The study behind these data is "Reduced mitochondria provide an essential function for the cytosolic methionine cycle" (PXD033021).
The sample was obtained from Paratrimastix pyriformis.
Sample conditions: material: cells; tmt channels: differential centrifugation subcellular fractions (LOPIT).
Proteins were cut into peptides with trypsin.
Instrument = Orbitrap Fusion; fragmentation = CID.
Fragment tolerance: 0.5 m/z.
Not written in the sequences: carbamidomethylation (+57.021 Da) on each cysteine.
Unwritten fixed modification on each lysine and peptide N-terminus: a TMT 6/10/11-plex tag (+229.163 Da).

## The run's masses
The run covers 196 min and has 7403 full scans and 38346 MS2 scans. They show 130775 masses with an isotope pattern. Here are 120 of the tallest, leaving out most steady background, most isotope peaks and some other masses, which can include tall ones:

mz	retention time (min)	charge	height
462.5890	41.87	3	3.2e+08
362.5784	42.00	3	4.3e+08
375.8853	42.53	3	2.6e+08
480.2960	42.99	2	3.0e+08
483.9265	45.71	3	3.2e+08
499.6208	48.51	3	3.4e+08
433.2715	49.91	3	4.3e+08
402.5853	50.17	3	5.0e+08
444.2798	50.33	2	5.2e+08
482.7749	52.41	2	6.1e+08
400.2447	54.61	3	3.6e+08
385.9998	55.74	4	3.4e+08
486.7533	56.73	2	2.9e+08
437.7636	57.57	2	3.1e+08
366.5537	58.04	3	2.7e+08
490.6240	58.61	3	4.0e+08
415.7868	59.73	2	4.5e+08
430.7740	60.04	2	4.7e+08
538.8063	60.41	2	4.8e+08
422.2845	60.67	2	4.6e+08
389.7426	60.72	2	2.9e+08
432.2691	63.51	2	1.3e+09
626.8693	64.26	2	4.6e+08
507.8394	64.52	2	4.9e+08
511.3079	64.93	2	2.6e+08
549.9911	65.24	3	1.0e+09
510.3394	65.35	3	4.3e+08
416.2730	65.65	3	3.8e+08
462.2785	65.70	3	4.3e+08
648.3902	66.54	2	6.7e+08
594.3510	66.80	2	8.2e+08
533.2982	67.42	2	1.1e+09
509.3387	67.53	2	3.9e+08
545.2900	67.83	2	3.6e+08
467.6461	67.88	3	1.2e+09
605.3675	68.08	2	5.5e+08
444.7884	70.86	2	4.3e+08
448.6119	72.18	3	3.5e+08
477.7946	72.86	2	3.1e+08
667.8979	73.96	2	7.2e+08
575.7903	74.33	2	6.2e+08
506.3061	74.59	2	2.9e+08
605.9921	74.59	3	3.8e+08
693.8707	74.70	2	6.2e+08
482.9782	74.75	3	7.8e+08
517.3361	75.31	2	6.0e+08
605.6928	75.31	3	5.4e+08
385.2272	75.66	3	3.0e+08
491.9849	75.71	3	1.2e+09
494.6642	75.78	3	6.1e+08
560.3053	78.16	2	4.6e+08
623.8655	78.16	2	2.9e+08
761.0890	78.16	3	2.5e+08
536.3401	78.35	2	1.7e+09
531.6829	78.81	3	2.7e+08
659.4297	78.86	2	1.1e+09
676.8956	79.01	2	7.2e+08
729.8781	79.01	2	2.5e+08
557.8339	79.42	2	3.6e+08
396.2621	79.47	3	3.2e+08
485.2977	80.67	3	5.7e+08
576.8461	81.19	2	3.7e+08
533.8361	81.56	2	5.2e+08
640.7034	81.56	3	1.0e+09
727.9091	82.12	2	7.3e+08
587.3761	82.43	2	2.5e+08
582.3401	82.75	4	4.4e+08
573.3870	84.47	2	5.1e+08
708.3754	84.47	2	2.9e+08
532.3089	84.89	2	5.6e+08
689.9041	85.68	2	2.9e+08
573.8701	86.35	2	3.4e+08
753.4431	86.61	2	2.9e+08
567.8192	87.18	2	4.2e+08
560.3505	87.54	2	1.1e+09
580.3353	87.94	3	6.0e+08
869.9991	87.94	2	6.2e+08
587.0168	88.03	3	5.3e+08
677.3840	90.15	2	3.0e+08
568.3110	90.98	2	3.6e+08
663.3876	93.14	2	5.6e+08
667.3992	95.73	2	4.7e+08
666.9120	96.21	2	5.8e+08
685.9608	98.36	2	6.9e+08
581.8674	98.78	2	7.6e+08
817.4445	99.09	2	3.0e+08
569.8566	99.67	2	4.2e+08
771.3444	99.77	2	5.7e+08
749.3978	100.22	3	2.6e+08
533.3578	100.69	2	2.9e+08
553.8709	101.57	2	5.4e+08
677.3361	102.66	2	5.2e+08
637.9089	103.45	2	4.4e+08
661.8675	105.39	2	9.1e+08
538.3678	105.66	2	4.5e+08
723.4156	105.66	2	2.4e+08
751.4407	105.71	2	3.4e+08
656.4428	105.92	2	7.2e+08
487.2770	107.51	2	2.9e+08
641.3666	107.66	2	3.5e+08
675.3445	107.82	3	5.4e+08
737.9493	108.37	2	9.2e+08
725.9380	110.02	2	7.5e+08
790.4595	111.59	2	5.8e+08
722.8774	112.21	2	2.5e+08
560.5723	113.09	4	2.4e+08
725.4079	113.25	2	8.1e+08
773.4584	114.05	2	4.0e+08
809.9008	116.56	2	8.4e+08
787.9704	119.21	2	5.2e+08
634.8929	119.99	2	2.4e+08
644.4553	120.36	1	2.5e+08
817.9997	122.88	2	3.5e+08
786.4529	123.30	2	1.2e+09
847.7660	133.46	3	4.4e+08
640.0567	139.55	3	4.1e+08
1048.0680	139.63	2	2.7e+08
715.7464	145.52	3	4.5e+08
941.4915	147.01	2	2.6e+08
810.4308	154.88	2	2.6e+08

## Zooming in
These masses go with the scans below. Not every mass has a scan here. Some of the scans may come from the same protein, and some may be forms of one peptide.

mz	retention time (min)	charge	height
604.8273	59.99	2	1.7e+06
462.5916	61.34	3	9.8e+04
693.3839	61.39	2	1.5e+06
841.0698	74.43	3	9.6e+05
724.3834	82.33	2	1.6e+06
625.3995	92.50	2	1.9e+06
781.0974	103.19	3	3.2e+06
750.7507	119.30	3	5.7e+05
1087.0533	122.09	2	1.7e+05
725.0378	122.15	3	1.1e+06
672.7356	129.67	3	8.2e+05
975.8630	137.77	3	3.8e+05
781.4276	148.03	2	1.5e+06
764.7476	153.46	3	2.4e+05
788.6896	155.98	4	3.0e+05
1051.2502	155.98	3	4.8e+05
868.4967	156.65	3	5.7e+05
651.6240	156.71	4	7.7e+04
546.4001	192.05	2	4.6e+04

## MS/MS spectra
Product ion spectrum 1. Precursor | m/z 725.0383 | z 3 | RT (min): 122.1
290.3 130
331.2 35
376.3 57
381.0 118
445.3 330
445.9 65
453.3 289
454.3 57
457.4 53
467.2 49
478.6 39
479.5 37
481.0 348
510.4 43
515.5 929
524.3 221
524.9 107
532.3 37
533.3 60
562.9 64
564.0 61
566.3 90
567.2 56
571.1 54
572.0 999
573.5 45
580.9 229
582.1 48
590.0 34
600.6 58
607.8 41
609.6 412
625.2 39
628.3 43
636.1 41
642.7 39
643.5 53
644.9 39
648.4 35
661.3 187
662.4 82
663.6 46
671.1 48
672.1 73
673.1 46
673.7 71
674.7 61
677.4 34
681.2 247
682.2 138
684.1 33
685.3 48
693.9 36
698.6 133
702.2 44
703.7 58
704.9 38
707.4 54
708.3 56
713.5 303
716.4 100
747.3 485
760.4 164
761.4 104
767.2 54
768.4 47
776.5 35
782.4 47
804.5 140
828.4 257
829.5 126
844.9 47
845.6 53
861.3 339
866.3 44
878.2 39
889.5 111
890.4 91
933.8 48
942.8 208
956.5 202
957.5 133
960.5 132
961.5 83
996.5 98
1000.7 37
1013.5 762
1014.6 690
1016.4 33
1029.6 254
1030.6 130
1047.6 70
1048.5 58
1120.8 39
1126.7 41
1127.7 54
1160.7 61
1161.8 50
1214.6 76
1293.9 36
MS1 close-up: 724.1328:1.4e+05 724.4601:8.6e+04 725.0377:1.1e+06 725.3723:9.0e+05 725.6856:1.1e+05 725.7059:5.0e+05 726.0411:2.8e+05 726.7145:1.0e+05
Ions assigned: 572.0 (b9-H2O^2); 515.5 (b8-H2O^2); 1013.5 (y8); 747.3 (b12^2); 609.6 (b10^2); 481.0 (b7^2); 861.3 (b14^2); 445.3 (b6^2); 453.3 (y3); 828.4 (y6); 1029.6 (b8-H2O); 681.2 (y5); 580.9 (b9^2); 524.3 (b8^2); 942.8 (b15^2); 956.5 (y7); 661.3 (b4); 760.4 (b5); 804.5 (b13^2); 682.2 (y5+i); 698.6 (y12-H2O^2); 957.5 (y7+i); 960.5 (b7); 1030.6 (b8-H2O+i); 290.3 (y2); 829.5 (y6+i); 381.0 (b5^2); 889.5 (b6); 761.4 (b5+i); 566.3 (y4); 961.5 (b7+i); 662.4 (b4+i); 1047.6 (b8); 1160.7 (b9); 533.3 (b3); 1048.5 (b8+i); 454.3 (y3+i); 707.4 (y12^2); 1161.8 (b9+i); 1126.7 (y9); 331.2 (b1)
Candidates: {"TTTQVEASLGQFDLYDR": "99%"}

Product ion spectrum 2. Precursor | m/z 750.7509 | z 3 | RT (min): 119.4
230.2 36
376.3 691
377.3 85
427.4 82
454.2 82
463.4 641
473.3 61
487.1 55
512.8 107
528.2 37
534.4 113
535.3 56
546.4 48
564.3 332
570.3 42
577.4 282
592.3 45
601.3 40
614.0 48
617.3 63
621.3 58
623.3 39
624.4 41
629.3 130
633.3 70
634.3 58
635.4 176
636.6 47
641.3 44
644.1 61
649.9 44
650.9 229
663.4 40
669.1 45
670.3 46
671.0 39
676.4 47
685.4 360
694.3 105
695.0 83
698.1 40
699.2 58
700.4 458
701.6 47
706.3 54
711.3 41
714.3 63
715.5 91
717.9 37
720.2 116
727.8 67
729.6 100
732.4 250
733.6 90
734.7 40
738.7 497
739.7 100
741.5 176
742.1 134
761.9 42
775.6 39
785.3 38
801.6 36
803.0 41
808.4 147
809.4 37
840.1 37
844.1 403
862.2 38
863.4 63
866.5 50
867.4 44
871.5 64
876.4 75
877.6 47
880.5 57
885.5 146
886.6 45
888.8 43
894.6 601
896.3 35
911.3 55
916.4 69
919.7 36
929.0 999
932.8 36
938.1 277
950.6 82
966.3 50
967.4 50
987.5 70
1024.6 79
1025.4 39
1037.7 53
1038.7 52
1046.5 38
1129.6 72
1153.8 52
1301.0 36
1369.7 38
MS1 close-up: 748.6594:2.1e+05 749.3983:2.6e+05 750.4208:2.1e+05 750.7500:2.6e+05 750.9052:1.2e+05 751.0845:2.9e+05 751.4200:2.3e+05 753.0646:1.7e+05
Ions assigned: 929.0 (b17-H2O^2); 376.3 (y1); 463.4 (y2); 894.6 (b16^2); 700.4 (b6); 844.1 (b15^2); 685.4 (b12-H2O^2); 564.3 (y3); 577.4 (b10^2); 938.1 (b17^2); 732.4 (y5-H2O); 650.9 (b11^2); 635.4 (y4); 808.4 (b14^2); 885.5 (b16-H2O^2); 742.1 (b13-H2O^2); 629.3 (b5); 512.8 (b9^2); 694.3 (b12^2); 733.6 (y5-H2O+i); 377.3 (y1+i); 950.6 (y7); 1024.6 (b9); 1153.8 (b10); 614.0 (y9^2); 636.6 (y4+i); 701.6 (b6+i); 670.3 (y10^2); 1369.7 (b12-H2O)
Candidates: {"SAVAAAPNIEFSIDATSK": "99%"}

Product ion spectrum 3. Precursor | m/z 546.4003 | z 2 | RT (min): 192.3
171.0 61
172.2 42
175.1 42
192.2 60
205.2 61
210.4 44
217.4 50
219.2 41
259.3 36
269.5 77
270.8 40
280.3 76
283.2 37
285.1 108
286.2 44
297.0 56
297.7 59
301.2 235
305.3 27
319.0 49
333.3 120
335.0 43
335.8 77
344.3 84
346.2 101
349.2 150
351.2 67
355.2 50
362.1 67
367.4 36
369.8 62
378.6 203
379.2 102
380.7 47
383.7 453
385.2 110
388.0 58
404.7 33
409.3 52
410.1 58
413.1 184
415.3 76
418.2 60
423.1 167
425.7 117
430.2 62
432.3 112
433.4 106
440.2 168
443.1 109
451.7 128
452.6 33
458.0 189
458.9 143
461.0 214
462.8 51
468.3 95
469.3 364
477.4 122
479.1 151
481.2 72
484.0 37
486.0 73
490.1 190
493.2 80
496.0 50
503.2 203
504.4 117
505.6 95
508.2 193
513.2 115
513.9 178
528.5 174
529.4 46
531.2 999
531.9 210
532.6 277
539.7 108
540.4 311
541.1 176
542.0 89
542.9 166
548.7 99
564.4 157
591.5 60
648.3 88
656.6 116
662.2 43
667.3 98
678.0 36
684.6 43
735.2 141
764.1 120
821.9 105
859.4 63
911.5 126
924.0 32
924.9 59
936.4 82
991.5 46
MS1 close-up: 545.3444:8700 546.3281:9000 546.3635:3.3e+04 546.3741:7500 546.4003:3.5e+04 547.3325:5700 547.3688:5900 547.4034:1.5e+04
Ions assigned: no ion series assigned
Candidates: no reliable match

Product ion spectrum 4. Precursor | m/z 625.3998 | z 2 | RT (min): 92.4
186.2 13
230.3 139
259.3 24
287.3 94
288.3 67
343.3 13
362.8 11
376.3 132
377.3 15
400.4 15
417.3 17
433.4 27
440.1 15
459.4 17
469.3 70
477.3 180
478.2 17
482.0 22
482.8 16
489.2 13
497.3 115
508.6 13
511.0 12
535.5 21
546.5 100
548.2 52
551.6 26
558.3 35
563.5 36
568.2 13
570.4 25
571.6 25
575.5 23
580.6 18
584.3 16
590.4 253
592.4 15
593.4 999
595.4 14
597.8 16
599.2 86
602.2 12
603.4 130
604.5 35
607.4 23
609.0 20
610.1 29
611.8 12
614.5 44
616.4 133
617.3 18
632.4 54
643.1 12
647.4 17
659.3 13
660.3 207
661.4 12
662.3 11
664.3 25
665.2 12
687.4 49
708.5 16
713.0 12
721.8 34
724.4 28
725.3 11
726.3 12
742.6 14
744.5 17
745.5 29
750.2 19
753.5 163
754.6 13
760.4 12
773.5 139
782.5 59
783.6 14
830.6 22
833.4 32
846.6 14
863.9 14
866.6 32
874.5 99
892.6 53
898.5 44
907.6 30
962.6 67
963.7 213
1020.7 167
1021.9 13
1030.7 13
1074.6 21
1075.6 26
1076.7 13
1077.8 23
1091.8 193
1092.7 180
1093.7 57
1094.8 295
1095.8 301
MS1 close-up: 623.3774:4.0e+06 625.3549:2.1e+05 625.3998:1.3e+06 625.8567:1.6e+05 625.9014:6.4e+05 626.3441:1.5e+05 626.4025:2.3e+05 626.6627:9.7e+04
Ions assigned: 590.4 (y3); 963.7 (y6); 660.3 (b4); 477.3 (y2); 753.5 (y4); 773.5 (b5); 616.4 (p-H2O^2); 376.3 (y1); 497.3 (b3); 874.5 (b6); 287.3 (b1); 469.3 (a3); 632.4 (a4); 866.6 (y5); 745.5 (a5); 259.3 (a1); 478.2 (y2+i); 377.3 (y1+i); 754.6 (y4+i); 661.4 (b4+i)
Candidates: {"GPLYLTK": "99%"}

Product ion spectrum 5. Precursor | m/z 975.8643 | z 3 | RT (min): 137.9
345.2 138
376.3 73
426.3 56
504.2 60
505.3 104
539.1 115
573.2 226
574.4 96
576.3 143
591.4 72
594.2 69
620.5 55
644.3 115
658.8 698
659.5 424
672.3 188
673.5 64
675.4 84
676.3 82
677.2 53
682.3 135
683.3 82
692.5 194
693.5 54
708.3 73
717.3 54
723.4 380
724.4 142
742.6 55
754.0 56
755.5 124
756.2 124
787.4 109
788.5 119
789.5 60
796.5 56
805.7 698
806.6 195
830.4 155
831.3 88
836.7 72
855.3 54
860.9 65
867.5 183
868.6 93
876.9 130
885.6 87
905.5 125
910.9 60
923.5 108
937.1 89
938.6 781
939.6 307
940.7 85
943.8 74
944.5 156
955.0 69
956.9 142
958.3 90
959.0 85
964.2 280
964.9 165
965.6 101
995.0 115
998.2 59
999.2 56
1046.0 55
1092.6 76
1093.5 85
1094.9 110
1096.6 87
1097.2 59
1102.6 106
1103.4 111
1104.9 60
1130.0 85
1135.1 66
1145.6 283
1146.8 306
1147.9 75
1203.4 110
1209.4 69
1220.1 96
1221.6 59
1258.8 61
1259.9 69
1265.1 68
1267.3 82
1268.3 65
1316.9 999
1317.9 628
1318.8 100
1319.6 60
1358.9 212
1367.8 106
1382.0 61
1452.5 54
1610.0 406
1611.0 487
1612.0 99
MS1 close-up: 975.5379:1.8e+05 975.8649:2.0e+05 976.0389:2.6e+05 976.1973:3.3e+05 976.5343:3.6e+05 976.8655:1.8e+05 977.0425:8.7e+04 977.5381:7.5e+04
Ions assigned: 1316.9 (y14); 938.6 (b7); 658.8 (y14^2); 805.7 (b13^2); 1317.9 (y14+i); 1611.0 (b13+i); 1610.0 (b13); 723.4 (y7); 939.6 (b7+i); 867.5 (b6); 724.4 (y7+i); 905.5 (y9-H2O); 995.0 (y20^2); 923.5 (y9); 868.6 (b6+i); 937.1 (y19-H2O^2); 796.5 (b5)
Candidates: {"QPLDLAAPCSVEVPPAGASLPSPGPLR": "98%"}

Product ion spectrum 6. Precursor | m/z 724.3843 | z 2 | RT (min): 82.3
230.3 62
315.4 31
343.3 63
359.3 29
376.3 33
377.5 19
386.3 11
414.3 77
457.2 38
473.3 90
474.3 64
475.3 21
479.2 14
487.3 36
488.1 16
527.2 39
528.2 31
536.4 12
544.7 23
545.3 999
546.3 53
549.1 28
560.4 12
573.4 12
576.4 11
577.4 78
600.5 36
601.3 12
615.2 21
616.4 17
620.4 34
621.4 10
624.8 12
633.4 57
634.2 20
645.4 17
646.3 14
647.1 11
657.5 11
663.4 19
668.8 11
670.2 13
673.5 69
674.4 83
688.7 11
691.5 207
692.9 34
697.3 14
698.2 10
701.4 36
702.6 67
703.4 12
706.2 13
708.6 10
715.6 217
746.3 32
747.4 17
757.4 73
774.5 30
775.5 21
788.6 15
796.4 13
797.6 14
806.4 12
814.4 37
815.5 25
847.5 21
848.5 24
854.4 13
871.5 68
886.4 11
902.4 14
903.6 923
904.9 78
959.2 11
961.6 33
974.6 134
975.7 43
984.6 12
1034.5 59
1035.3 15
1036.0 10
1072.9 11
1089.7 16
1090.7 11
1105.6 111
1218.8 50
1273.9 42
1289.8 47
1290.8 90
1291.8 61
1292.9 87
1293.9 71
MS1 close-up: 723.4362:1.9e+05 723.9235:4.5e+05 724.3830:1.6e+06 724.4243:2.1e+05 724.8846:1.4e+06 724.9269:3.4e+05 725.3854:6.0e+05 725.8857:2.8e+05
Ions assigned: 545.3 (y5); 903.6 (b6); 715.6 (p-H2O^2); 691.5 (b4); 974.6 (b7); 1105.6 (y10); 674.4 (b4-NH3); 577.4 (b3); 414.3 (b2); 757.4 (y7); 673.5 (b4-H2O); 871.5 (y8); 474.3 (y4); 343.3 (b1); 1034.5 (y9); 546.3 (y5+i); 975.7 (b7+i); 457.2 (y4-NH3); 315.4 (a1); 359.3 (y3-H2O); 475.3 (y4+i)
Candidates: {"LAYNPDAPAMR": "99%"}

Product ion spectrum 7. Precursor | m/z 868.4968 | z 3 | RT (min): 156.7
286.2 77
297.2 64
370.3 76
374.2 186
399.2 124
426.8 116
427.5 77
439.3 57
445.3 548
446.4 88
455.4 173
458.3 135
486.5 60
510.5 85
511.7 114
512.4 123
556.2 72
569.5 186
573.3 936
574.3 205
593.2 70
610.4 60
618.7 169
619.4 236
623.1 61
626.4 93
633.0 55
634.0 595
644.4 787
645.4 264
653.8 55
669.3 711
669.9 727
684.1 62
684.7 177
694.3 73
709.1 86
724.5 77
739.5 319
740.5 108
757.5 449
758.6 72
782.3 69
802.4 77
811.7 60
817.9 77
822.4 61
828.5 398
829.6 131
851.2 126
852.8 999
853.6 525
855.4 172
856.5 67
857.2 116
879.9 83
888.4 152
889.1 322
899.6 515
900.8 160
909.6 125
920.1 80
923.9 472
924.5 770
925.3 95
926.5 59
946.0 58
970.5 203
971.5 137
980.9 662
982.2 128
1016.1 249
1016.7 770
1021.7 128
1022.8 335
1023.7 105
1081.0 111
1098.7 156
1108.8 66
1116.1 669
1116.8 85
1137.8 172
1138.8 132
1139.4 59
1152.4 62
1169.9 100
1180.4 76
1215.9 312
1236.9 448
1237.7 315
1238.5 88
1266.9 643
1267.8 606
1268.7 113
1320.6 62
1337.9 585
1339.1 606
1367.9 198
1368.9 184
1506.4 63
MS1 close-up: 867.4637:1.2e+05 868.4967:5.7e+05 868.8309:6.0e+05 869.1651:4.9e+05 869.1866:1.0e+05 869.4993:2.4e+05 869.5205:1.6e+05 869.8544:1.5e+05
Ions assigned: 852.8 (b6); 573.3 (y5); 644.4 (y6); 924.5 (b17^2); 1116.1 (b21^2); 980.9 (b18^2); 1266.9 (y13); 1267.8 (y13+i); 1339.1 (b11+i); 634.0 (y13^2); 1337.9 (b11); 445.3 (y4); 853.6 (b6+i); 899.6 (y9); 757.5 (y7); 1236.9 (b10); 828.5 (y8); 1022.8 (b8); 739.5 (b5 or y7-H2O); 1237.7 (b10+i); 645.4 (y6+i); 1016.1 (b19^2 or y21-H2O^2); 574.3 (y5+i); 970.5 (y10); 1367.9 (y14); 374.2 (y3); 1368.9 (y14+i); 684.7 (y14^2); 1137.8 (b9); 900.8 (y9+i); 1098.7 (y11); 971.5 (y10+i); 458.3 (b2); 1138.8 (b9+i); 829.6 (y8+i); 909.6 (b7); 1023.7 (b8+i); 1169.9 (y12); 626.4 (b4 or y6-H2O); 446.4 (y4+i); 709.1 (b12-H2O^2); 879.9 (b16-H2O^2); 817.9 (b14^2); 758.6 (y7+i)
Candidates: {"LDPALLGLDVTPAQAAALAQAQAR": "99%"}

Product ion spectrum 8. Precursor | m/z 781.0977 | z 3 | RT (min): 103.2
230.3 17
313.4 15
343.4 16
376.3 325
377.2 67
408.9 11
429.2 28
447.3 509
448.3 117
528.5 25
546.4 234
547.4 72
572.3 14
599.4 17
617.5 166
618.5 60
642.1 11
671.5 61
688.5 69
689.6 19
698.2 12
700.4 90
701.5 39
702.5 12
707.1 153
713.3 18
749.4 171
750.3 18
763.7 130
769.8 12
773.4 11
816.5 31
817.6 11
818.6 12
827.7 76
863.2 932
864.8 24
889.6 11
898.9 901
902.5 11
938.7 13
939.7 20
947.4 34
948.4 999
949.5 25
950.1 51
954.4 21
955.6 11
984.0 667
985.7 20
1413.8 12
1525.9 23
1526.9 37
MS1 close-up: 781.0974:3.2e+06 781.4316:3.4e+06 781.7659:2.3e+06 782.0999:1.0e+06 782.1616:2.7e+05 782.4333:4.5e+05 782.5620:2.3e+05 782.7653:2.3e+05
Ions assigned: 948.4 (b17^2); 863.2 (b15^2); 898.9 (b16^2); 984.0 (b18^2); 447.3 (y2); 376.3 (y1); 546.4 (y3); 617.5 (y4); 707.1 (b12^2); 763.7 (b13^2); 448.3 (y2+i); 700.4 (b5); 827.7 (b14^2); 547.4 (y3+i); 688.5 (y5); 377.2 (y1+i); 618.5 (y4+i); 701.5 (b5+i); 1526.9 (y13-H2O); 816.5 (y6); 429.2 (y2-H2O); 528.5 (y3-H2O); 1525.9 (b13); 689.6 (y5+i); 572.3 (b3); 817.6 (y6+i)
Candidates: {"ITQGAPDGDQEALQAAVAK": "99%"}

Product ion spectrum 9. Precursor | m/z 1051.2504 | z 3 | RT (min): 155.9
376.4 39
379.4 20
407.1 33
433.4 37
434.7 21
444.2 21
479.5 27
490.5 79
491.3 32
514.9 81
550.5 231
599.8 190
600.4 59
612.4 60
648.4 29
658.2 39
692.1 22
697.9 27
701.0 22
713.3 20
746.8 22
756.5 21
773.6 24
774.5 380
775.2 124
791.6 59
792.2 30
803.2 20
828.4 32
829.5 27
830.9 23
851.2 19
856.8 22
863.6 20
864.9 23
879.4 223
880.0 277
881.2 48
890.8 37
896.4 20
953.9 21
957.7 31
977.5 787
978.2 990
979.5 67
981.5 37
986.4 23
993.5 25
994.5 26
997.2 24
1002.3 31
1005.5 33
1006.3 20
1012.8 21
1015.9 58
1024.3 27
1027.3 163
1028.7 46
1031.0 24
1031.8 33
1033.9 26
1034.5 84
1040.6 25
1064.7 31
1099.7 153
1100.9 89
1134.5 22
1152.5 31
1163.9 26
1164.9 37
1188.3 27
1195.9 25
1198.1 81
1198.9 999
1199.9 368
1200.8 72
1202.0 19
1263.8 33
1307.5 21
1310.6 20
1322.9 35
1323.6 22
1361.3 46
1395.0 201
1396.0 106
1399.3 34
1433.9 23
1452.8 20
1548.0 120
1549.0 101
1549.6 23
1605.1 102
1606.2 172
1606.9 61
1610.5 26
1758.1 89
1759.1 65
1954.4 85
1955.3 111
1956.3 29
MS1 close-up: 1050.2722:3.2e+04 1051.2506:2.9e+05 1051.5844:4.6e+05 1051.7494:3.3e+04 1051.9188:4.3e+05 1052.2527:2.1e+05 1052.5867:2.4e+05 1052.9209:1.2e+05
Ions assigned: 1198.9 (b10); 977.5 (y17^2); 774.5 (y13^2); 1199.9 (b10+i); 550.5 (b9^2); 1395.0 (b12); 1027.3 (y18^2); 1099.7 (b9); 1548.0 (y13); 1955.3 (y17+i); 1396.0 (b12+i); 1605.1 (b14); 1549.0 (y13+i); 1758.1 (y15); 1100.9 (b9+i); 1954.4 (y17); 514.9 (b8^2); 490.5 (y3); 791.6 (y6); 1028.7 (b8); 376.4 (y1); 890.8 (y7); 433.4 (y2); 1322.9 (b24-H2O^2); 491.3 (y3+i); 957.7 (b7); 773.6 (y6-H2O); 1433.9 (y12-NH3); 746.8 (b13^2); 803.2 (b14^2)
Candidates: {"ILGVTDEAAVPVPIPGCEVDVVTTGGK": "99%"}

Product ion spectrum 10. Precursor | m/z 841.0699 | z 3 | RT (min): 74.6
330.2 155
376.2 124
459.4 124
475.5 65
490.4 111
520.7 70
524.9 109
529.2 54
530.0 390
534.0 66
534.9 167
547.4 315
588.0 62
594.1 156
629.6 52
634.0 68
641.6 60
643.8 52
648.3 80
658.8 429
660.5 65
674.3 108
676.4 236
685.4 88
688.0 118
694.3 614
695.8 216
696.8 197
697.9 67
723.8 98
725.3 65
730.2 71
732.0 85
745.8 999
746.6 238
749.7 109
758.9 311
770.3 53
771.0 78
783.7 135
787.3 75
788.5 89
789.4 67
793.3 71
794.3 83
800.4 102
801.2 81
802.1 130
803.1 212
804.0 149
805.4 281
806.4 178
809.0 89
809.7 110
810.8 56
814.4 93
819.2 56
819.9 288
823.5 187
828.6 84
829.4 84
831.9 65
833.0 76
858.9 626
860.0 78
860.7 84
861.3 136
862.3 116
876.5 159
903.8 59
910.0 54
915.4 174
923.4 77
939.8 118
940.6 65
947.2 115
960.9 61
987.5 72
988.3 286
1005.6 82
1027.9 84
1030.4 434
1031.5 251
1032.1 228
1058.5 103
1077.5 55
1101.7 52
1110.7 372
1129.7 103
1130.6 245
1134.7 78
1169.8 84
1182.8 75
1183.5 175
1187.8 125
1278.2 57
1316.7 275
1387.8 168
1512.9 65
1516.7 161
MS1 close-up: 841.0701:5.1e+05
Ions assigned: 858.9 (b14^2); 694.3 (b11^2); 658.8 (b10^2); 530.0 (b8^2); 547.4 (y3); 758.9 (b12^2); 805.4 (y5); 1316.7 (b10); 676.4 (y4); 1032.1 (y17^2); 823.5 (b13^2 or y13-H2O^2); 806.4 (y5+i); 1387.8 (b11); 1516.7 (b12); 876.5 (y6); 376.2 (y1); 459.4 (b2); 490.4 (y2); 1058.5 (b8); 814.4 (b13-H2O^2); 685.4 (b11-H2O^2); 1005.6 (y7); 1134.7 (y8)
Candidates: {"QTAQAEEAEEAEEAEEGNK": "99%"}

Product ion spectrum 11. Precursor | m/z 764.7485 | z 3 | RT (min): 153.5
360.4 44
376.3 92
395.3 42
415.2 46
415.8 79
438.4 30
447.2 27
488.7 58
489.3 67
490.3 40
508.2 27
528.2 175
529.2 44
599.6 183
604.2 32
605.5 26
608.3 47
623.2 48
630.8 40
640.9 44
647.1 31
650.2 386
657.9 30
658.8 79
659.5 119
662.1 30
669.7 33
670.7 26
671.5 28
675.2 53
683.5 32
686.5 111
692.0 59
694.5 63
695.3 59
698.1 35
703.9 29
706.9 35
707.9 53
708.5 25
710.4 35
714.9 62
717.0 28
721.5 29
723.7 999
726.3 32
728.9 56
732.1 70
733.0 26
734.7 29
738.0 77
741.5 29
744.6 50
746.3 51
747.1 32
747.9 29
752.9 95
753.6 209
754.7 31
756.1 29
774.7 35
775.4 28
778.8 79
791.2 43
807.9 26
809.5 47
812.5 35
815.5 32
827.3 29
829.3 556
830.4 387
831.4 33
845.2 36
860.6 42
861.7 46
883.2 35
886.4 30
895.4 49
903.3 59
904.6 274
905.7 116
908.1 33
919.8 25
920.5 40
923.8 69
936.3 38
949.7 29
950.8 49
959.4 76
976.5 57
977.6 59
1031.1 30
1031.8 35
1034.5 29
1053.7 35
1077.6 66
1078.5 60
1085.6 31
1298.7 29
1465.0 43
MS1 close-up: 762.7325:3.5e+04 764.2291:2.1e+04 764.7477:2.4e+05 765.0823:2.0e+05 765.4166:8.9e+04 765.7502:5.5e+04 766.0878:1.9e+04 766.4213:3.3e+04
Ions assigned: 723.7 (b11-H2O^2); 829.3 (y8); 650.2 (b10-H2O^2); 904.6 (b6); 599.6 (b9-H2O^2); 528.2 (y5); 905.7 (b6+i); 1077.6 (y10); 976.5 (y9); 675.2 (y6); 529.2 (y5+i)
Candidates: {"ELFATLPTLTFPGM(ox)PQAGR": "90%"}

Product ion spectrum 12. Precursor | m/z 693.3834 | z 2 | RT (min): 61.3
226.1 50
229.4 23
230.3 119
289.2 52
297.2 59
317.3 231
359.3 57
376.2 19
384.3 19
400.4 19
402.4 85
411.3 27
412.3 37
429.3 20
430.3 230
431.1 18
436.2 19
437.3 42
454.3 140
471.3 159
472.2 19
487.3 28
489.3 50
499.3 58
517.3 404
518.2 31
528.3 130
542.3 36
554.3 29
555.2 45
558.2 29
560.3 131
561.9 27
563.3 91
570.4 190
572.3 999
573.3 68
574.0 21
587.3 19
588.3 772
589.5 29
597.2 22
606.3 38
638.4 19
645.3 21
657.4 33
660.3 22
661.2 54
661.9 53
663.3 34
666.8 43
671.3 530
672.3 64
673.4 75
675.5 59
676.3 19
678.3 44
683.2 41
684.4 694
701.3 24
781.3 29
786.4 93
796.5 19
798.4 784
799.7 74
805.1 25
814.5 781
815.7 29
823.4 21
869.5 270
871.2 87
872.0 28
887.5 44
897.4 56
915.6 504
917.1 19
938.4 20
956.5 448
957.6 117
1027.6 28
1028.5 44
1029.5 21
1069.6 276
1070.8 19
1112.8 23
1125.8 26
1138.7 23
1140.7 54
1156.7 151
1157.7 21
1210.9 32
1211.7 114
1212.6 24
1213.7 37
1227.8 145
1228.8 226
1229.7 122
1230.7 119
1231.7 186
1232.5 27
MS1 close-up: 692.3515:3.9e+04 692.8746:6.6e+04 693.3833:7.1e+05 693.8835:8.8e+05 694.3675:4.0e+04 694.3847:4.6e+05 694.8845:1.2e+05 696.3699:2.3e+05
Ions assigned: 572.3 (y5); 798.4 (y7); 814.5 (b6); 588.3 (b4); 684.4 (p-H2O^2); 915.6 (b7); 956.5 (y9); 517.3 (b3); 1069.6 (y10); 869.5 (y8); 317.3 (b1); 430.3 (b2); 570.4 (b4-H2O); 471.3 (y4); 454.3 (y4-NH3); 560.3 (a4); 957.6 (y9+i); 1211.7 (b10); 786.4 (a6); 402.4 (a2); 573.3 (y5+i); 499.3 (b3-H2O); 1140.7 (b9); 289.2 (a1); 412.3 (b2-H2O); 518.2 (b3+i); 589.5 (b4+i); 554.3 (y5-H2O); 1212.6 (b10+i); 796.5 (b6-H2O); 472.2 (y4+i); 1070.8 (y10+i)
Candidates: {"SLSAPETPQAR": "99%"}

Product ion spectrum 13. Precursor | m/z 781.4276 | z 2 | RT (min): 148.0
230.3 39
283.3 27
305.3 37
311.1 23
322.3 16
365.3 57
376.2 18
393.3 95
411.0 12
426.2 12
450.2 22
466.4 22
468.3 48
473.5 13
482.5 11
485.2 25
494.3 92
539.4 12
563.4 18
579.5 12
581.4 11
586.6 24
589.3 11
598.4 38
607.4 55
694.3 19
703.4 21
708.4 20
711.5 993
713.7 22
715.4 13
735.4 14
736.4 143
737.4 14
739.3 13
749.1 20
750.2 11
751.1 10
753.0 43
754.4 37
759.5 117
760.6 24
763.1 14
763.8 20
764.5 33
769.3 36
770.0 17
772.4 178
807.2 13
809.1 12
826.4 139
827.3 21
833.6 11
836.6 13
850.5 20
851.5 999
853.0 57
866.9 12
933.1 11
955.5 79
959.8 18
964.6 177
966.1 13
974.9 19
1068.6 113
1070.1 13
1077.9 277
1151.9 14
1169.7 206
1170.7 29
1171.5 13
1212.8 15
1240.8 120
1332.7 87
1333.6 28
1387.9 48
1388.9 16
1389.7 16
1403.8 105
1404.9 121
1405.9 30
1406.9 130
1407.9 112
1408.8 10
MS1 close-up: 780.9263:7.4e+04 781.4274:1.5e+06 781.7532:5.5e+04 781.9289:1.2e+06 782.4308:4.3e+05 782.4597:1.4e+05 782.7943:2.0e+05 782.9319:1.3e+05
Ions assigned: 851.5 (b5); 711.5 (y5); 1077.9 (b7); 1169.7 (y9); 772.4 (p-H2O^2); 964.6 (b6); 736.4 (b4); 826.4 (y6); 1240.8 (b8); 1068.6 (y8); 393.3 (b1); 494.3 (b2); 955.5 (y7); 365.3 (a1); 607.4 (b3); 468.3 (y3-NH3); 1387.9 (b9); 598.4 (y4); 305.3 (y2-NH3); 1170.7 (y9+i); 485.2 (y3); 466.4 (a2); 827.3 (y6+i); 1388.9 (b9+i); 737.4 (b4+i)
Candidates: {"YTLEDILYFR": "99%"}

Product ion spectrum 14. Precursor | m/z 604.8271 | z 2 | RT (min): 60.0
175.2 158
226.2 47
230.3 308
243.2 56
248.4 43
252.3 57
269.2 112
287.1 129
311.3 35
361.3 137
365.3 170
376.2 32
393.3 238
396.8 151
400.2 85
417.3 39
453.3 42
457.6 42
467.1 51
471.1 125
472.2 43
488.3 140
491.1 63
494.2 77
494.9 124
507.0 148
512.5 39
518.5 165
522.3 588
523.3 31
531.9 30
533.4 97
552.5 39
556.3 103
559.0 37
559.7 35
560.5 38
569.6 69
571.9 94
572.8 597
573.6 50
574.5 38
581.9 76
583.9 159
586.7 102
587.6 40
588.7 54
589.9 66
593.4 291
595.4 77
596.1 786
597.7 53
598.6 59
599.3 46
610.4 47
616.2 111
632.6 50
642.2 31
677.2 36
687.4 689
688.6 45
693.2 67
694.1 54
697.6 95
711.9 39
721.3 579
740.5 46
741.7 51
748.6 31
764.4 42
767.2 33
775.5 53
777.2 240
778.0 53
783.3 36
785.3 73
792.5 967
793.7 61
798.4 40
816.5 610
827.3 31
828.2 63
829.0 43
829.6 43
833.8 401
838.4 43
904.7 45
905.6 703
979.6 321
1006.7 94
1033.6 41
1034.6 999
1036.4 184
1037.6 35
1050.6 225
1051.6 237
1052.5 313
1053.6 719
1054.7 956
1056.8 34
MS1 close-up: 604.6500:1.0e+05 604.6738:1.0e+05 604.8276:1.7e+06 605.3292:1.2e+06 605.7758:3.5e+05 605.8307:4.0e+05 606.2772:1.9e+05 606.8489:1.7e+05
Ions assigned: 1034.6 (b7); 792.5 (b5); 596.1 (p-H2O^2); 905.6 (b6); 687.4 (y6); 816.5 (y7); 522.3 (b2); 721.3 (b4); 593.4 (b3); 393.3 (b1); 365.3 (a1); 175.2 (y1); 488.3 (y4); 775.5 (b5-NH3); 688.6 (y6+i); 798.4 (y7-H2O); 417.3 (y3); 523.3 (b2+i)
Candidates: {"YEAQALER": "99%"}

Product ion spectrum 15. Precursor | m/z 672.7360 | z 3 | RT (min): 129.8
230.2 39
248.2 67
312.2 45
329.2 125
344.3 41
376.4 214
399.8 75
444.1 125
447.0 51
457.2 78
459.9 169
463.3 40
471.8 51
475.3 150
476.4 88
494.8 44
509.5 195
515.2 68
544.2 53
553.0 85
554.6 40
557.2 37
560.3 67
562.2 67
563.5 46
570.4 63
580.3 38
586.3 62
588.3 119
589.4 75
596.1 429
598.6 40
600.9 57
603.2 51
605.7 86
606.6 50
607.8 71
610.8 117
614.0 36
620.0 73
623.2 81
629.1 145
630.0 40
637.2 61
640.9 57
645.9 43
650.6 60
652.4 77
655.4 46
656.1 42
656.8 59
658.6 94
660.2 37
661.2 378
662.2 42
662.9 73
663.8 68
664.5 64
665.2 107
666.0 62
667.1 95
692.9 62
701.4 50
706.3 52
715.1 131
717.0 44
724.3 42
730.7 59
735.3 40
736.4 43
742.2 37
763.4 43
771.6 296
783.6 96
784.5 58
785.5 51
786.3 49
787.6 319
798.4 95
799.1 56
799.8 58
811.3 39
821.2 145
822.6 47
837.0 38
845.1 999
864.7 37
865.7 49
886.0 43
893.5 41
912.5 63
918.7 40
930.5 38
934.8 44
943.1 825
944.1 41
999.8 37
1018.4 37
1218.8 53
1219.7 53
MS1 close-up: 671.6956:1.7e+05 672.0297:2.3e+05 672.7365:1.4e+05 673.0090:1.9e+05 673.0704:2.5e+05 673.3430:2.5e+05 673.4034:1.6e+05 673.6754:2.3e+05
Ions assigned: 771.6 (b12^2 or y12-NH3^2); 376.4 (y1); 509.5 (b7^2); 459.9 (b6^2); 475.3 (y2); 821.2 (b13^2); 715.1 (b11^2); 588.3 (y3); 798.4 (y5); 667.1 (p-H2O^3); 658.6 (b10^2); 553.0 (b8^2); 912.5 (y6); 701.4 (y4)
Candidates: {"NNLEFAVSNPILVK": "90%"}

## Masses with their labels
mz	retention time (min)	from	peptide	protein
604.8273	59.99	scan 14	YEAQALER	U3 small nucleolar RNA-associated protein 25 (A0ABQ8UPP0)
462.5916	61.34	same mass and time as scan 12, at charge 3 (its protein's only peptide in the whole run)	SLSAPETPQAR	Exonuclease 1 (A0ABQ8UWA4) (rests on one peptide)
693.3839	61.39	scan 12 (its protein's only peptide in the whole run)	SLSAPETPQAR	Exonuclease 1 (A0ABQ8UWA4) (rests on one peptide)
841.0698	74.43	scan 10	QTAQAEEAEEAEEAEEGNK	U3 small nucleolar RNA-associated protein 25 (A0ABQ8UPP0)
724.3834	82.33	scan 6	LAYNPDAPAMR	Vacuolar protein sorting-associated protein vps13 (A0ABQ8UCD0)
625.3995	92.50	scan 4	GPLYLTK	Trafficking protein particle complex subunit 13 (A0ABQ8UNB9)
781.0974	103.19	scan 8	ITQGAPDGDQEALQAAVAK	U3 small nucleolar RNA-associated protein 25 (A0ABQ8UPP0)
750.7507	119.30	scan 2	SAVAAAPNIEFSIDATSK	Uncharacterized protein (A0ABQ8UJ65)
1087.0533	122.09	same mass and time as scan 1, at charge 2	TTTQVEASLGQFDLYDR	Vacuolar protein sorting-associated protein vps13 (A0ABQ8UCD0)
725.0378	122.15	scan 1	TTTQVEASLGQFDLYDR	Vacuolar protein sorting-associated protein vps13 (A0ABQ8UCD0)
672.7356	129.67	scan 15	NNLEFAVSNPILVK	Trafficking protein particle complex subunit 13 (A0ABQ8UNB9)
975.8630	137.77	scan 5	QPLDLAAPCSVEVPPAGASLPSPGPLR	Uncharacterized protein (A0ABQ8UJ65)
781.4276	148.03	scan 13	YTLEDILYFR	Vacuolar protein sorting-associated protein vps13 (A0ABQ8UCD0)
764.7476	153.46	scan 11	ELFATLPTLTFPGM(ox)PQAGR	Uncharacterized protein (A0ABQ8UJ65)
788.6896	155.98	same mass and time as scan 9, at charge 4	ILGVTDEAAVPVPIPGCEVDVVTTGGK	4-alpha-glucanotransferase (A0ABQ8UQA7)
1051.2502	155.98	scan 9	ILGVTDEAAVPVPIPGCEVDVVTTGGK	4-alpha-glucanotransferase (A0ABQ8UQA7)
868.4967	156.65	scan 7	LDPALLGLDVTPAQAAALAQAQAR	4-alpha-glucanotransferase (A0ABQ8UQA7)
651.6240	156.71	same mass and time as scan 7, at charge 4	LDPALLGLDVTPAQAAALAQAQAR	4-alpha-glucanotransferase (A0ABQ8UQA7)
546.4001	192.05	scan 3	unknown	-

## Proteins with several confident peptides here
- Scans 1, 6 and 13: 3 peptides of Vacuolar protein sorting-associated protein vps13 (PAPYR_9287, A0ABQ8UCD0). These scans cover residues 197-207, 406-415 and 1483-1499 of its 2165 residues.
- Scans 2, 5 and 11: 3 peptides of Uncharacterized protein (PAPYR_7248, A0ABQ8UJ65). These scans cover residues 142-160, 167-193 and 345-362 of its 556 residues.
- Scans 4 and 15: 2 peptides of Trafficking protein particle complex subunit 13 (PAPYR_2896, A0ABQ8UNB9). These scans cover residues 170-183 and 205-211 of its 584 residues.
- Scans 7 and 9: 2 peptides of 4-alpha-glucanotransferase (PAPYR_3605, A0ABQ8UQA7). These scans cover residues 141-167 and 702-725 of its 1404 residues.
- Scans 8, 10 and 14: 3 peptides of U3 small nucleolar RNA-associated protein 25 (PAPYR_2602, A0ABQ8UPP0). These scans cover residues 327-345, 498-516 and 961-968 of its 1003 residues.